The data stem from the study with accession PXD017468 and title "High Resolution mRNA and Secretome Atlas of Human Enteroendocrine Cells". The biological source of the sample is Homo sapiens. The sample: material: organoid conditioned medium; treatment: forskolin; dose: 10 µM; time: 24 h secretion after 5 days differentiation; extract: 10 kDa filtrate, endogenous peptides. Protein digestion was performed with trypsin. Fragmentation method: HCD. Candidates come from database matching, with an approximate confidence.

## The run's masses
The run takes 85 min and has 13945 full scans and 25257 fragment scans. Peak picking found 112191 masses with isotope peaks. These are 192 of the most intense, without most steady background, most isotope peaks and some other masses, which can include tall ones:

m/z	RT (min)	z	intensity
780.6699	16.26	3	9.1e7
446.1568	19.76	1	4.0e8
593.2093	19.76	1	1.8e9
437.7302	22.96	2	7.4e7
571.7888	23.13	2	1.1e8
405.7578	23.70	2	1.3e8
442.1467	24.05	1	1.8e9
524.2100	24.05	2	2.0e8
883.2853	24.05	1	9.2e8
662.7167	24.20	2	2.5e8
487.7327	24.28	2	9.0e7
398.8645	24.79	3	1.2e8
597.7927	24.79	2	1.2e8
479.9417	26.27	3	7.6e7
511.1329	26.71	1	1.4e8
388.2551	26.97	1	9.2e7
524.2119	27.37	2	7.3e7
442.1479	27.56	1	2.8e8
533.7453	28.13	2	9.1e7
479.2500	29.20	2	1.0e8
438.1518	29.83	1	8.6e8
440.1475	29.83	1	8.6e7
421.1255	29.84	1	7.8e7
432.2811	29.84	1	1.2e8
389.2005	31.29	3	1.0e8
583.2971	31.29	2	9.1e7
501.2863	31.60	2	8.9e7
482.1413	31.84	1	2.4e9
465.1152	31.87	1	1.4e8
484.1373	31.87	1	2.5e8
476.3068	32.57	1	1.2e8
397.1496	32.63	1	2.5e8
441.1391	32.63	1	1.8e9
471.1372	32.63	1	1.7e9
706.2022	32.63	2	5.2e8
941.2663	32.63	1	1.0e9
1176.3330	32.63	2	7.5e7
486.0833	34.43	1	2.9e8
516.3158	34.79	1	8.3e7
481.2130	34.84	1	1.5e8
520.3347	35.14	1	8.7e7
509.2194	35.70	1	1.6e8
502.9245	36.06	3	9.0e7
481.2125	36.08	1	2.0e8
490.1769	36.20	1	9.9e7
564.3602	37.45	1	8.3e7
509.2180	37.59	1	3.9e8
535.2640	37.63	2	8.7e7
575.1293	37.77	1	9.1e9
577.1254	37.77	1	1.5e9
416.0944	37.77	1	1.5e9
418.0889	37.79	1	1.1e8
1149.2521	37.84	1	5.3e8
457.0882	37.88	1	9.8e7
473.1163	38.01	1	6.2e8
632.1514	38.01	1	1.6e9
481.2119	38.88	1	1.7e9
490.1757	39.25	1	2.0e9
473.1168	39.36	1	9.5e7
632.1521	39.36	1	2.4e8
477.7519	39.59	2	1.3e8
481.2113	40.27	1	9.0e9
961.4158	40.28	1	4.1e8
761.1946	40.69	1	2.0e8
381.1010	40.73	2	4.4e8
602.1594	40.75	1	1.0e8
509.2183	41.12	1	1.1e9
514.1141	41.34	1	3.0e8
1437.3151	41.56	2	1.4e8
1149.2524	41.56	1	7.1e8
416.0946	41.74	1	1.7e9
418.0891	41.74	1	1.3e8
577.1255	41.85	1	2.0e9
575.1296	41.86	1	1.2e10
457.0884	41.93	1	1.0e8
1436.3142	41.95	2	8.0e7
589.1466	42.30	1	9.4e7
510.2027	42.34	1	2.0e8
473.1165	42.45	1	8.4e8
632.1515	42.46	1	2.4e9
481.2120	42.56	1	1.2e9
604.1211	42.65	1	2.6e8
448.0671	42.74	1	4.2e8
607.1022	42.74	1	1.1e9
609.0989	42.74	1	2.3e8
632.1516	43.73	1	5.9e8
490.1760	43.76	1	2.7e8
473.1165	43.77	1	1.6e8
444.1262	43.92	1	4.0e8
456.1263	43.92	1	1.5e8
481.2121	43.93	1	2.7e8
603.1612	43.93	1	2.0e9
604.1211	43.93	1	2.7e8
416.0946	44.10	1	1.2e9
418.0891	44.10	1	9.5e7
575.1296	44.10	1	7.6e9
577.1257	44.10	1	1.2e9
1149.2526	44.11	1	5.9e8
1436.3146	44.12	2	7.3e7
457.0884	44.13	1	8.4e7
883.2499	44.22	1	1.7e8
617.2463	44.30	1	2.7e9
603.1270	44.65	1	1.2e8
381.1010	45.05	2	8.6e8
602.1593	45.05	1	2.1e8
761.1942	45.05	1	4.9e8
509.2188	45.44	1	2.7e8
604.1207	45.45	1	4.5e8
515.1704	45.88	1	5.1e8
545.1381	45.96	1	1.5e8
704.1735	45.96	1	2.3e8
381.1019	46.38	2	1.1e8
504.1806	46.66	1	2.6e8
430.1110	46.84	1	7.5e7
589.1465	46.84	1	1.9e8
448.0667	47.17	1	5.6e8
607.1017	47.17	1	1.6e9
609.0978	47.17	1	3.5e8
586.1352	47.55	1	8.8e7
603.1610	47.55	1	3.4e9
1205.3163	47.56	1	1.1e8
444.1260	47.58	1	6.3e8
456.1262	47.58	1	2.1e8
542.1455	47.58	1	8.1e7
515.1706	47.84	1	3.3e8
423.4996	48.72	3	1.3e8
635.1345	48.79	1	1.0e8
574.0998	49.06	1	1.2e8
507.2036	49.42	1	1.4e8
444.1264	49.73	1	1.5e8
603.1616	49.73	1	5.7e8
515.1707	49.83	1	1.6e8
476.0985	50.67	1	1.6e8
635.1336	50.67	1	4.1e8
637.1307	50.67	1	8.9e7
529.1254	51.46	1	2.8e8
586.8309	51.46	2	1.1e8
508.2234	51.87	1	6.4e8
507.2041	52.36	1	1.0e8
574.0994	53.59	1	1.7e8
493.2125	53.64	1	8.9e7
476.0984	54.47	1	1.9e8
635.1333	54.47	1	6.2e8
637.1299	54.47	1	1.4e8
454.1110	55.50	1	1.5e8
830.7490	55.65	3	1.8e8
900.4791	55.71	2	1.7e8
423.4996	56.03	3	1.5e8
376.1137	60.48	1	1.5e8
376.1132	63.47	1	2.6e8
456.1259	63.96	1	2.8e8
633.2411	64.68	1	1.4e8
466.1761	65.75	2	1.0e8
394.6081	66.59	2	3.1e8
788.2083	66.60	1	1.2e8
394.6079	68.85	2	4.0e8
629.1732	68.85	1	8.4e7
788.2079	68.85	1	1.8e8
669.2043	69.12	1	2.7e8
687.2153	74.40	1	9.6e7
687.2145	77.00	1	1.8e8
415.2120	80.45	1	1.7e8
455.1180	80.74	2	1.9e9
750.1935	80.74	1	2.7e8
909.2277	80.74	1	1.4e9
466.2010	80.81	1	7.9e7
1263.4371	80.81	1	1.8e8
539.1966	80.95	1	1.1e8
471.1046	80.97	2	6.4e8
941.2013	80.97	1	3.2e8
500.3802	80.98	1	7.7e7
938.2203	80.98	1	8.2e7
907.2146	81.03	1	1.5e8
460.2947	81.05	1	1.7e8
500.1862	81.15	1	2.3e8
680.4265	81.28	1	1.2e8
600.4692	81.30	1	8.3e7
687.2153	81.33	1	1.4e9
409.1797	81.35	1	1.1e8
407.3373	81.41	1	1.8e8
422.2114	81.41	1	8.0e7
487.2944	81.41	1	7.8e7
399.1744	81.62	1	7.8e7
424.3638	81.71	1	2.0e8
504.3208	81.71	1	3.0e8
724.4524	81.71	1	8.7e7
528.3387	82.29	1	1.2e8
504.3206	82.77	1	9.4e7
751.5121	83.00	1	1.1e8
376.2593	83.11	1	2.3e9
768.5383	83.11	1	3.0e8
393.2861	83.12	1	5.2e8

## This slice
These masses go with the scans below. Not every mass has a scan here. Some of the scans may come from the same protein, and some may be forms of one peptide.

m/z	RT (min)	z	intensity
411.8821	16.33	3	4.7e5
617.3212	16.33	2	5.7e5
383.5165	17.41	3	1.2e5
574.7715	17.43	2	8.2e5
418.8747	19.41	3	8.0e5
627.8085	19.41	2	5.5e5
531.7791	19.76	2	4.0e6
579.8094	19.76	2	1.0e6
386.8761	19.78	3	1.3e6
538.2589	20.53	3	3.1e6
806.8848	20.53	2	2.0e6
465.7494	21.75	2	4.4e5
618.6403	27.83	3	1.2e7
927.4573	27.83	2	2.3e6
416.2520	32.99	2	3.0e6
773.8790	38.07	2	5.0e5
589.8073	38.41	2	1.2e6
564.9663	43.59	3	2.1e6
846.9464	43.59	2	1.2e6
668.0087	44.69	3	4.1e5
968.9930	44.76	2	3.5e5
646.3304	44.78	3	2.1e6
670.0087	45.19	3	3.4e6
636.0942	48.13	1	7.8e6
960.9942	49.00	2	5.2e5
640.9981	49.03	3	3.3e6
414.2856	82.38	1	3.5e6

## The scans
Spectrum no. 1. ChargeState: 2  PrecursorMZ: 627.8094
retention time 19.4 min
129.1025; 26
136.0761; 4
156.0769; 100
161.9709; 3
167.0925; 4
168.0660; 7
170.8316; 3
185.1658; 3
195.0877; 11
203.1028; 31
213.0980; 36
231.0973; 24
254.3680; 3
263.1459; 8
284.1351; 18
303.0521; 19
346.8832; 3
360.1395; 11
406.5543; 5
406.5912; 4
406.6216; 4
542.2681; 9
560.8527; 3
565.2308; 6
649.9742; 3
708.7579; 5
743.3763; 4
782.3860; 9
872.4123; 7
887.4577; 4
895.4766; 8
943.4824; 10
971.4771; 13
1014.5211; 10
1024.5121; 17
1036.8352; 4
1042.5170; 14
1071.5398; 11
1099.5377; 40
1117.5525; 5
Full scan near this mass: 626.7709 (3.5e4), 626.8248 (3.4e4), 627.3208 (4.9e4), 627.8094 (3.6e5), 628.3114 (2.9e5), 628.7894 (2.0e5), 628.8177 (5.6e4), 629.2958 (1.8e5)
Putative IDs: {"TEELNREVAGH": "secure, 99%"}
Source protein: Keratin, type I cytoskeletal 19 (KRT19, P08727) (or a close relative)
Fragment matches: 156.08 y1, 195.09 y2-H2O, 203.10 a2, 213.10 y2, 231.10 b2, 284.14 y3, 360.14 b3, 782.39 y7, 872.41 b7, 895.48 y8, 943.48 a8, 971.48 b8, 1014.52 a9, 1024.51 y9, 1042.52 b9, 1071.54 a10, 1099.54 b10

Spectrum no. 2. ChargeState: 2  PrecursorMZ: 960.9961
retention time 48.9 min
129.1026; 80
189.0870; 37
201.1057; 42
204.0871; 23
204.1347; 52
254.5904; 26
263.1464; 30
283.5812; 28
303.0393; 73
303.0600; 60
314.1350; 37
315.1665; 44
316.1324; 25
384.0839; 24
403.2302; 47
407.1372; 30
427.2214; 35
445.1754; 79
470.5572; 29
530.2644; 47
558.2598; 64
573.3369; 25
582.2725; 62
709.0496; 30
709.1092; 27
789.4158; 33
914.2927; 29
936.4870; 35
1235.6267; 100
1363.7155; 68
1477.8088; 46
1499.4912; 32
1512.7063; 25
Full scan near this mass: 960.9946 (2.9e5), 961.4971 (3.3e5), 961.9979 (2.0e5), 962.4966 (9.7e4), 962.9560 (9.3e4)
Putative IDs: {"MPSEIKGLEFSEGLAQGK": "secure, 99%"}
Source protein: Noggin (NOG, Q13253)
Fragment matches: 129.10 y1-H2O, 201.11 a2, 204.13 y2, 314.14 int PSE, 315.17 y3-NH3, 316.13 b3, 403.23 y4, 427.22 int PSEI, 445.18 b4, 530.26 a5, 558.26 b5, 573.34 y6, 789.42 y8, 936.49 y9, 1235.63 y12, 1363.72 y13

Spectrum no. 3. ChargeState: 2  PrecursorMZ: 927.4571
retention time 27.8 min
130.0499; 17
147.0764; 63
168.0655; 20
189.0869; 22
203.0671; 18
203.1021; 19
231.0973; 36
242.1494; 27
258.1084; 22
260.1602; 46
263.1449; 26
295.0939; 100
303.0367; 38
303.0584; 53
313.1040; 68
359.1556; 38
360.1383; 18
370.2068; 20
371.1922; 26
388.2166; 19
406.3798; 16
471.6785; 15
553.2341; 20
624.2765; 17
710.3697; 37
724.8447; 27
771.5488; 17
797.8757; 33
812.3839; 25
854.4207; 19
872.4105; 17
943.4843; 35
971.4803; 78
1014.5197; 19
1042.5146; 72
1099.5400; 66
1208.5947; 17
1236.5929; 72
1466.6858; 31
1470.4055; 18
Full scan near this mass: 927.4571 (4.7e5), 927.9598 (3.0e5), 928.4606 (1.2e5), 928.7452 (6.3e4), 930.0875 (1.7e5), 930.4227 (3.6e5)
Against scan 1, this peptide measures about 599.30 Da heavier. Recurring here: scan 1's b2, b3, b7, b8, b9 and b10. Moved by the same mass: scan 1's y2 to 812.38 (y7 here).
Putative IDs: {"TEELNREVAGHTEQLQ": "secure, 99%"}
Source protein: Keratin, type I cytoskeletal 19 (KRT19, P08727) (or a close relative)
Fragment matches: 130.05 y1-NH3, 147.08 y1, 203.10 a2, 231.10 b2, 242.15 y2-H2O, 258.11 int EQ, 260.16 y2, 359.16 int TEQ, 360.14 b3, 370.21 y3-H2O, 371.19 y3-NH3, 388.22 y3, 724.84 b13-H2O^2, 797.88 b14^2, 812.38 y7, 854.42 b15^2, 872.41 b7, 943.48 a8, 971.48 b8, 1014.52 a9, 1042.51 b9, 1099.54 b10, 1208.59 a11, 1236.59 b11, 1466.69 b13

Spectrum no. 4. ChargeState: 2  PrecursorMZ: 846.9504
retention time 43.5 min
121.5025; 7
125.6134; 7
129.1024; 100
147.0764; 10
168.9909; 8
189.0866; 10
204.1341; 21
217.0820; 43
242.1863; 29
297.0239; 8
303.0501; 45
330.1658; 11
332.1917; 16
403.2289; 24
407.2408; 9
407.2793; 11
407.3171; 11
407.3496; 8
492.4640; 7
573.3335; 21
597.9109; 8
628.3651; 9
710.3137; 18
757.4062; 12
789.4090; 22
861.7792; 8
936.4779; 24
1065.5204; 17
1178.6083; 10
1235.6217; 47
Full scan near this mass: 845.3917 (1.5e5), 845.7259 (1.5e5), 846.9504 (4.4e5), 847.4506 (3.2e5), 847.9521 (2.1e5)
Relative to scan 2, this peptide measures about 228.09 Da lighter. Shared peaks include that scan's y2, y4, y6, y8, y9 and y12. Shifted by that mass: scan 2's b4 to 217.08 (b2 here), b5 to 330.17 (b3 here).
Putative IDs: {"SEIKGLEFSEGLAQGK": "secure, 99%"}
Source protein: Noggin (NOG, Q13253)
Fragment matches: 129.10 y1-H2O, 189.09 a2, 204.13 y2, 217.08 b2, 242.19 int IK, 330.17 b3, 332.19 y3, 403.23 y4, 573.33 y6, 628.37 b6, 757.41 b7, 789.41 y8, 936.48 y9, 1065.52 y10, 1178.61 y11, 1235.62 y12

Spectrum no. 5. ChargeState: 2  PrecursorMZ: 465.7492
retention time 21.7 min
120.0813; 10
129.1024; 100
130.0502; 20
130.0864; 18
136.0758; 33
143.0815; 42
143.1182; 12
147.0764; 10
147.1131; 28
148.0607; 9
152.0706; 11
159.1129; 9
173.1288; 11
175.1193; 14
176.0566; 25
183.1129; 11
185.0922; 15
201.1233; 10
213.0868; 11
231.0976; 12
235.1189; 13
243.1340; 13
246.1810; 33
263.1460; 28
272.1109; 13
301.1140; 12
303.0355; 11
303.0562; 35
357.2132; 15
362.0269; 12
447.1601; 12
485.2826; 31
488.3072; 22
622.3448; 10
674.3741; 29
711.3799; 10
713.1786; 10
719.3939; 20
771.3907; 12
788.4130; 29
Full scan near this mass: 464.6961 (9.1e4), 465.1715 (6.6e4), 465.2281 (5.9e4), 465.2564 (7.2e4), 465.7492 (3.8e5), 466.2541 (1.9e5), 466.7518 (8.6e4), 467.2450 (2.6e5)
Putative IDs: {"AANGELEVK": "secure, 99%"}
Source protein: Keratin, type I cytoskeletal 19 (KRT19, P08727) (or a close relative)
Fragment matches: 129.10 y1-H2O, 130.09 y1-NH3, 143.08 b2, 147.11 y1, 246.18 y2, 301.11 int NGE, 357.21 y3-H2O, 488.31 y4, 674.37 y6, 771.39 y7-NH3, 788.41 y7

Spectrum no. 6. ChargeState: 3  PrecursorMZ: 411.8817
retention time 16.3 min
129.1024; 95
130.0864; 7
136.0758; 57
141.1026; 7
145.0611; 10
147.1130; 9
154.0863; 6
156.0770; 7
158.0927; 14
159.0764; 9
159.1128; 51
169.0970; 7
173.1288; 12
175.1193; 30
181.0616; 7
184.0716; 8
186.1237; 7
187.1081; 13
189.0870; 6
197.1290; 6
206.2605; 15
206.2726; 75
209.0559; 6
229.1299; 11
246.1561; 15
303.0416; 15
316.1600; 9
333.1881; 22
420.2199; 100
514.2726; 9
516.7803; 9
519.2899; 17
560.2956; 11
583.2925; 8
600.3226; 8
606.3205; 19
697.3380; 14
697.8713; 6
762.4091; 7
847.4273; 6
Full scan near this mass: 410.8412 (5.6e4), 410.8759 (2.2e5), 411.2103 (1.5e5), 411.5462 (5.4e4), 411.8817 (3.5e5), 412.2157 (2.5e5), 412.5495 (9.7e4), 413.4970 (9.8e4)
Putative IDs: {"GGSGGRGVSVSSAR": "secure, 99%"}
Source protein: Keratin, type I cytoskeletal 19 (KRT19, P08727) (or a close relative)
Fragment matches: 158.09 y1-NH3, 175.12 y1, 184.07 b3-H2O, 229.13 y2-NH3, 246.16 y2, 316.16 y3-NH3, 333.19 y3, 420.22 y4, 516.78 y11^2, 519.29 y5, 560.30 y12^2, 606.32 y6, 697.34 b9-H2O, 762.41 y8

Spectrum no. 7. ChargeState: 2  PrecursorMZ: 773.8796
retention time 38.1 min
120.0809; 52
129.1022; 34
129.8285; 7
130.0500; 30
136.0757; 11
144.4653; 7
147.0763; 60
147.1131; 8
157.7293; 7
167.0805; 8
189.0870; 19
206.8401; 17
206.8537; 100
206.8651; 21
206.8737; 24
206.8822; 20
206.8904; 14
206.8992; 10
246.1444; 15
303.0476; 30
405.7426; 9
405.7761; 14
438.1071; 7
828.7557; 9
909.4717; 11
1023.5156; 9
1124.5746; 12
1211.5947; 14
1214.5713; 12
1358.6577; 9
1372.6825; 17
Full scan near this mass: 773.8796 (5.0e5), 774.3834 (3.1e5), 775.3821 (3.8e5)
Putative IDs: {"STFSTNYRSLGSVQ": "secure, 99%"}
Source protein: Keratin, type I cytoskeletal 18 (KRT18, P05783) (or a close relative)
Fragment matches: 120.08 imm(F), 130.05 y1-NH3, 136.08 imm(Y), 147.08 y1, 189.09 b2, 246.14 y2, 909.47 y8, 1023.52 y9, 1124.57 y10, 1211.59 y11, 1214.57 b11, 1358.66 y12

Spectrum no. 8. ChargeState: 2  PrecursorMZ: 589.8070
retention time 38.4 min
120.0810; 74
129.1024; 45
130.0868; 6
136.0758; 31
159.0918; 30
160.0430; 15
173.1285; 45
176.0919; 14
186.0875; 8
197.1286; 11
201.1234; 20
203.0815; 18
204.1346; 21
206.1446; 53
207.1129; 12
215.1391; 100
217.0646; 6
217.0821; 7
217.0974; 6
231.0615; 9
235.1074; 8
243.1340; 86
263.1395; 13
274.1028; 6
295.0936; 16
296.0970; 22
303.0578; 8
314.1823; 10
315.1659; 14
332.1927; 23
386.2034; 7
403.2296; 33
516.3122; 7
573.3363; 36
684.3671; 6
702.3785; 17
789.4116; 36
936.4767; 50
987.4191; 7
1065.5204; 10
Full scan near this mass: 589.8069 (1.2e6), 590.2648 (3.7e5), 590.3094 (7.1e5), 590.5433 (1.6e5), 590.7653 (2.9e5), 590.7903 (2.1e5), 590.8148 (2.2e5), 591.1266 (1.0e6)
Compared with scan 4, this peptide measures about 514.29 Da lighter. The peaks in common include that scan's y2, y3, y4, y6, y8, y9 and y10.
Putative IDs: {"LEFSEGLAQGK": "secure, 99%"}
Source protein: Noggin (NOG, Q13253)
Fragment matches: 120.08 imm(F), 129.10 y1-H2O, 130.09 y1-NH3, 186.09 int QG, 204.13 y2, 207.11 int FS-CO, 215.14 a2, 217.08 int SE, 217.10 int FS-H2O, 235.11 int FS, 243.13 b2, 274.10 int SEG, 314.18 y3-H2O, 315.17 y3-NH3, 332.19 y3, 386.20 y4-NH3, 403.23 y4, 516.31 y5, 573.34 y6, 684.37 y7-H2O, 702.38 y7, 789.41 y8, 936.48 y9, 1065.52 y10

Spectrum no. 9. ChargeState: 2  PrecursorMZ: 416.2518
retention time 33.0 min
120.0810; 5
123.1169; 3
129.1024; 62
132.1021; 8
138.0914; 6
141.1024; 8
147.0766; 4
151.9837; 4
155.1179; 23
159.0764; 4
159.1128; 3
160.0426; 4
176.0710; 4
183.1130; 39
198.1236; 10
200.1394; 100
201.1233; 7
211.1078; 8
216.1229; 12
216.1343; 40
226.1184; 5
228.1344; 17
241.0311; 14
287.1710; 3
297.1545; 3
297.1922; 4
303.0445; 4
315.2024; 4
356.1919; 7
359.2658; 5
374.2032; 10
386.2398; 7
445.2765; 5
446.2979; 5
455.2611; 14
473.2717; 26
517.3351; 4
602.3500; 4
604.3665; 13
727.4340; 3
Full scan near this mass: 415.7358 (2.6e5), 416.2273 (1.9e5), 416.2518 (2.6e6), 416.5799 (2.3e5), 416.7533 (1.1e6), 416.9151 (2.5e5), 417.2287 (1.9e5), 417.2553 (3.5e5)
Putative IDs: {"NLSASKVL": "secure, 99%"}
Source protein: Keratin, type I cytoskeletal 19 (KRT19, P08727) (or a close relative)
Fragment matches: 132.10 y1, 200.14 a2, 211.11 b2-NH3, 228.13 b2, 287.17 a3, 297.15 b3-H2O, 297.19 int SKV-H2O, 315.20 int SKV, 359.27 y3, 374.20 int SASK, 386.24 int ASKV, 446.30 y4, 517.34 y5, 604.37 y6

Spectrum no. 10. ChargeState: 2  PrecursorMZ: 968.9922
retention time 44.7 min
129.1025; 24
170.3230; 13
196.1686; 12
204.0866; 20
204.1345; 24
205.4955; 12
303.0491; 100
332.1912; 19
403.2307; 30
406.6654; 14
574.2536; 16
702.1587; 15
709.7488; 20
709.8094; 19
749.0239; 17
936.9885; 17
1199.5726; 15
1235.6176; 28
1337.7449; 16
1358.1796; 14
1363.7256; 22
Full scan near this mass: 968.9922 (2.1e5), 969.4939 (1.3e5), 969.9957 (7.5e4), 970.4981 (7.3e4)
Against scan 2, the neutral mass is about 15.99 Da heavier. Recurring here: scan 2's y2, y4 and y13. Shifted by that mass: scan 2's b5 to 574.25.
Putative IDs: {"M[+15.9949]PSEIKGLEFSEGLAQGK": "probable, 90%"}
Source protein: Noggin (NOG, Q13253)
Fragment matches: 129.10 y1-H2O, 204.13 y2, 332.19 y3, 403.23 y4, 574.25 b5, 936.99 parent-CH4SO^2, 1363.73 y13

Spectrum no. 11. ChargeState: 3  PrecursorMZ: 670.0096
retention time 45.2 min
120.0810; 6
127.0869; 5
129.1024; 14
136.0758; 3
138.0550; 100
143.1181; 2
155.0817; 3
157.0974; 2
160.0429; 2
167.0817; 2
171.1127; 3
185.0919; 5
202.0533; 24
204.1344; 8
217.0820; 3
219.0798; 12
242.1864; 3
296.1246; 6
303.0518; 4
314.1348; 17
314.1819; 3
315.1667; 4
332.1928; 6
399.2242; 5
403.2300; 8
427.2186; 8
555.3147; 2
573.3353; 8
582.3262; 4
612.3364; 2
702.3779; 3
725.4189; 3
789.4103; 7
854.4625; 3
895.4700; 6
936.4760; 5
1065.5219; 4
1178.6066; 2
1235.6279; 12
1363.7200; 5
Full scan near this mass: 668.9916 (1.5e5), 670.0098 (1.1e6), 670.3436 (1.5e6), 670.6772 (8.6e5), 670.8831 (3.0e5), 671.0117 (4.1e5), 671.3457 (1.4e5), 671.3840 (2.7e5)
Compared with scan 10, this peptide measures about 71.04 Da heavier. Recurring here: scan 10's y2, y3, y4 and y13.
Putative IDs: {"AM[+15.9949]PSEIKGLEFSEGLAQGK": "secure, 99%"}
Source protein: Noggin (NOG, Q13253)
Fragment matches: 120.08 imm(F), 129.10 y1-H2O, 155.08 b2-CH4SO, 204.13 y2, 219.08 b2, 296.12 int PSE-H2O, 314.13 int PSE, 314.18 y3-H2O, 315.17 y3-NH3, 332.19 y3, 403.23 y4, 427.22 int PSEI, 555.31 int PSEIK, 573.34 y6, 612.34 int PSEIKG, 702.38 y7, 789.41 y8, 895.47 y17^2, 936.48 y9, 1065.52 y10, 1178.61 y11, 1235.63 y12, 1363.72 y13

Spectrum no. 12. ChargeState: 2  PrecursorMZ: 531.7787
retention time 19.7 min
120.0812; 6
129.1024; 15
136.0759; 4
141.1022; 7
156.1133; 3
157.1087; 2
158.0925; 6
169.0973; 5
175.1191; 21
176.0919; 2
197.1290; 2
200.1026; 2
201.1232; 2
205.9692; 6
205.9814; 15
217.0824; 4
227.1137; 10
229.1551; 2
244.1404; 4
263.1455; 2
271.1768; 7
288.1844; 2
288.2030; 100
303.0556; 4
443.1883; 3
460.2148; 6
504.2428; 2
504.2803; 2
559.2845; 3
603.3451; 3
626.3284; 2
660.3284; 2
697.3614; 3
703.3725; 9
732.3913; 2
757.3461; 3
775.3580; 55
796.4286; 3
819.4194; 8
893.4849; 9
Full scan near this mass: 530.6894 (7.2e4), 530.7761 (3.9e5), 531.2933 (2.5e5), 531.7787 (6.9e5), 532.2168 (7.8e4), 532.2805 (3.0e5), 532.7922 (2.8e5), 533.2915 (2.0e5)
Putative IDs: {"SRSEVTDLR": "probable, 90%"}
Source protein: Keratin, type I cytoskeletal 19 (KRT19, P08727) (or a close relative)
Fragment matches: 157.11 y1-H2O, 158.09 y1-NH3, 175.12 y1, 201.12 int VT, 217.08 int SE, 227.11 b2-NH3, 244.14 b2, 271.18 y2-NH3, 288.20 y2, 443.19 b4-NH3, 460.21 b4, 504.28 y4, 559.28 b5, 603.35 y5, 660.33 b6, 732.39 y6, 757.35 b7-H2O, 775.36 b7, 819.42 y7

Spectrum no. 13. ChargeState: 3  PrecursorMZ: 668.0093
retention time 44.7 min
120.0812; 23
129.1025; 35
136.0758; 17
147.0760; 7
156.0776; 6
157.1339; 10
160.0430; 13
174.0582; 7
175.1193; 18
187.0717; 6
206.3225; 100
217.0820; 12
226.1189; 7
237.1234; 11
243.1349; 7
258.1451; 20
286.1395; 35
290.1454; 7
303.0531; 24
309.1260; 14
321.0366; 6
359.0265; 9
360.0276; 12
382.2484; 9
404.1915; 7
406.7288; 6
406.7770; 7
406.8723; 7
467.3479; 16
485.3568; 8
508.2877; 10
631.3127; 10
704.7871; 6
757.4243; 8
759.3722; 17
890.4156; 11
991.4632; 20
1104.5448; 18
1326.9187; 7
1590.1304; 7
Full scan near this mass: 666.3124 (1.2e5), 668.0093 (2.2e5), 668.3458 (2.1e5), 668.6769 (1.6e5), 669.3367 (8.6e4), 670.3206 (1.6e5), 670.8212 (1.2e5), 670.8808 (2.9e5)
Putative IDs: {"DGLLAGNEKLTMQNLNDR": "secure, 99%"}
Source protein: Keratin, type I cytoskeletal 19 (KRT19, P08727) (or a close relative)
Fragment matches: 175.12 y1, 258.15 a3, 286.14 b3, 290.15 y2, 404.19 y3, 631.31 y5, 759.37 y6, 890.42 y7, 991.46 y8, 1104.54 y9

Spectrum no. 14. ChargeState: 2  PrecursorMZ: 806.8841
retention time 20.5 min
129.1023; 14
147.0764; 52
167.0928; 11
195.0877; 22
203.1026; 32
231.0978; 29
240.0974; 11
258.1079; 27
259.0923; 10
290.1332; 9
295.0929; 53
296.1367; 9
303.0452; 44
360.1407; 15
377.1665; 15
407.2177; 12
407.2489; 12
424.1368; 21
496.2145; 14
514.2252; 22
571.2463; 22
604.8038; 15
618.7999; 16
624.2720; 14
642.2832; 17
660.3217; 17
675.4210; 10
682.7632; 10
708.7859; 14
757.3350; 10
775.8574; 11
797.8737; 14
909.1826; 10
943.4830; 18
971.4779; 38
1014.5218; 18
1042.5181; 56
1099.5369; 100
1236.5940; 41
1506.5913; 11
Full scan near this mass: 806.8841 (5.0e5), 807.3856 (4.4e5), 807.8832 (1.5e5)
Relative to scan 3, this peptide measures about 241.15 Da lighter. The peaks in common include that scan's b2, b3, b8, b9, b10, b11 and y1. Moved by the same mass: scan 3's y7 to 571.25 (y5 here).
Putative IDs: {"TEELNREVAGHTEQ": "secure, 99%"}
Source protein: Keratin, type I cytoskeletal 19 (KRT19, P08727) (or a close relative)
Fragment matches: 147.08 y1, 167.09 int GH-CO, 195.09 int GH, 203.10 a2, 231.10 b2, 258.11 y2-H2O, 259.09 y2-NH3, 296.14 int GHT, 360.14 b3, 377.17 y3, 496.21 y4-H2O, 514.23 y4, 571.25 y5, 618.80 b11^2, 624.27 y6-H2O, 642.28 y6, 660.32 b12-H2O^2, 797.87 parent-H2O^2, 943.48 a8, 971.48 b8, 1014.52 a9, 1042.52 b9, 1099.54 b10, 1236.59 b11

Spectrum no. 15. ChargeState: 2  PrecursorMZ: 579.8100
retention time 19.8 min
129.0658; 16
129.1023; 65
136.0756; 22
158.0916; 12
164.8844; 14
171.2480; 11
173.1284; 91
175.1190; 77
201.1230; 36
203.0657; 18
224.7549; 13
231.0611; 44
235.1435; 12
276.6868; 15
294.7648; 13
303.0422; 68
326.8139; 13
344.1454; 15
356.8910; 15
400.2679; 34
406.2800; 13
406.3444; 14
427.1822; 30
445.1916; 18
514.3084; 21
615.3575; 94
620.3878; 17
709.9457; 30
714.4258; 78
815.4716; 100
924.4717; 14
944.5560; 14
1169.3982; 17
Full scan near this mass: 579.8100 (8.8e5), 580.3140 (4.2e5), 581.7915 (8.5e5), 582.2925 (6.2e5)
Putative IDs: {"DDLTVTNPKR": "secure, 99%"}
Source protein: Alpha-enolase (ENO1, P06733) (or a close relative)
Fragment matches: 158.09 y1-NH3, 173.13 int TV-CO, 175.12 y1, 201.12 int TV, 203.07 a2, 231.06 b2, 344.15 b3, 400.27 y3, 427.18 b4-H2O, 445.19 b4, 514.31 y4, 615.36 y5, 714.43 y6, 815.47 y7

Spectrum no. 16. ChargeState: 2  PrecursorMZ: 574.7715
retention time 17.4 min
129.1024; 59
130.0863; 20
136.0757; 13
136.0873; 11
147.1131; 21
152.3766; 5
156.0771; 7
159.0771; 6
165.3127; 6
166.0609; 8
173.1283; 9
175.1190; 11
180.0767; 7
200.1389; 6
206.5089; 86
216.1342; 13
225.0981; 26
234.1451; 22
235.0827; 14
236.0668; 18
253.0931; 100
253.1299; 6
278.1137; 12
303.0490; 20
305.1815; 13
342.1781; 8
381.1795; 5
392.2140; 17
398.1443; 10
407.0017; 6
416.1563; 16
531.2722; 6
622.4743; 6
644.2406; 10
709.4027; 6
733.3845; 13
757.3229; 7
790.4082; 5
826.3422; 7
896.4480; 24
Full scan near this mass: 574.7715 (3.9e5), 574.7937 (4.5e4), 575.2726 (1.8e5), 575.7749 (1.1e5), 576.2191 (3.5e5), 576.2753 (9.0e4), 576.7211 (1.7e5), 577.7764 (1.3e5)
Putative IDs: {"DHYNNLSASK": "secure, 99%"}
Source protein: Keratin, type I cytoskeletal 19 (KRT19, P08727) (or a close relative)
Fragment matches: 129.10 y1-H2O, 130.09 y1-NH3, 136.08 imm(Y), 147.11 y1, 159.08 int SA, 216.13 y2-H2O, 225.10 a2, 234.15 y2, 235.08 b2-H2O, 253.09 b2, 278.11 int YN, 305.18 y3, 342.18 int NNL, 392.21 y4, 398.14 b3-H2O, 416.16 b3, 644.24 b5, 733.38 y7, 757.32 b6, 826.34 b7-H2O, 896.45 y8

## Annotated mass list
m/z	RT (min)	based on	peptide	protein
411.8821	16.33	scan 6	GGSGGRGVSVSSAR	KRT19 (or a close relative)
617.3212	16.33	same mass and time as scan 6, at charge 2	GGSGGRGVSVSSAR	KRT19 (or a close relative)
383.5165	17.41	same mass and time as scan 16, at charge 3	DHYNNLSASK	KRT19 (or a close relative)
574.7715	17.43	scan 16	DHYNNLSASK	KRT19 (or a close relative)
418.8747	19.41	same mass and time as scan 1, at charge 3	TEELNREVAGH	KRT19 (or a close relative)
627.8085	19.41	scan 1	TEELNREVAGH	KRT19 (or a close relative)
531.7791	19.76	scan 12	SRSEVTDLR	KRT19 (or a close relative)
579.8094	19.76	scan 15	DDLTVTNPKR	ENO1 (or a close relative)
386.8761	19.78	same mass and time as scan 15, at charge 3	DDLTVTNPKR	ENO1 (or a close relative)
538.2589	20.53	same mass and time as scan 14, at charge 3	TEELNREVAGHTEQ	KRT19 (or a close relative)
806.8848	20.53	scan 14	TEELNREVAGHTEQ	KRT19 (or a close relative)
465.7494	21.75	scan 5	AANGELEVK	KRT19 (or a close relative)
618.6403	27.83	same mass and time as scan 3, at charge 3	TEELNREVAGHTEQLQ	KRT19 (or a close relative)
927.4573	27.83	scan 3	TEELNREVAGHTEQLQ	KRT19 (or a close relative)
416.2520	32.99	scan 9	NLSASKVL	KRT19 (or a close relative)
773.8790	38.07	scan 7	STFSTNYRSLGSVQ	KRT18 (or a close relative)
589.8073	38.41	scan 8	LEFSEGLAQGK	NOG
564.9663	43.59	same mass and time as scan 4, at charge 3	SEIKGLEFSEGLAQGK	NOG
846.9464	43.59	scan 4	SEIKGLEFSEGLAQGK	NOG
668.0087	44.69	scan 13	DGLLAGNEKLTMQNLNDR	KRT19 (or a close relative)
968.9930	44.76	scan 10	M[+15.9949]PSEIKGLEFSEGLAQGK	NOG
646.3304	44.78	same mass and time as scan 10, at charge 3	M[+15.9949]PSEIKGLEFSEGLAQGK	NOG
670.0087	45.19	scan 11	AM[+15.9949]PSEIKGLEFSEGLAQGK	NOG
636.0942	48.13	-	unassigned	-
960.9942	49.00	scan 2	MPSEIKGLEFSEGLAQGK	NOG
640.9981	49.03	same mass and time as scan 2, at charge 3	MPSEIKGLEFSEGLAQGK	NOG
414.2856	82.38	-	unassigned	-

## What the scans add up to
- Scans 1, 3, 5, 6, 9, 12, 13, 14 and 16: 9 peptides of Keratin, type I cytoskeletal 19 (KRT19, P08727). These scans cover residues 38-51, 73-90, 103-111, 275-290, 292-300 and 389-400 of its 400 residues.
- Scans 2, 4, 8, 10 and 11: 4 peptides of Noggin (NOG, Q13253). These scans cover residues 115-133 of its 232 residues.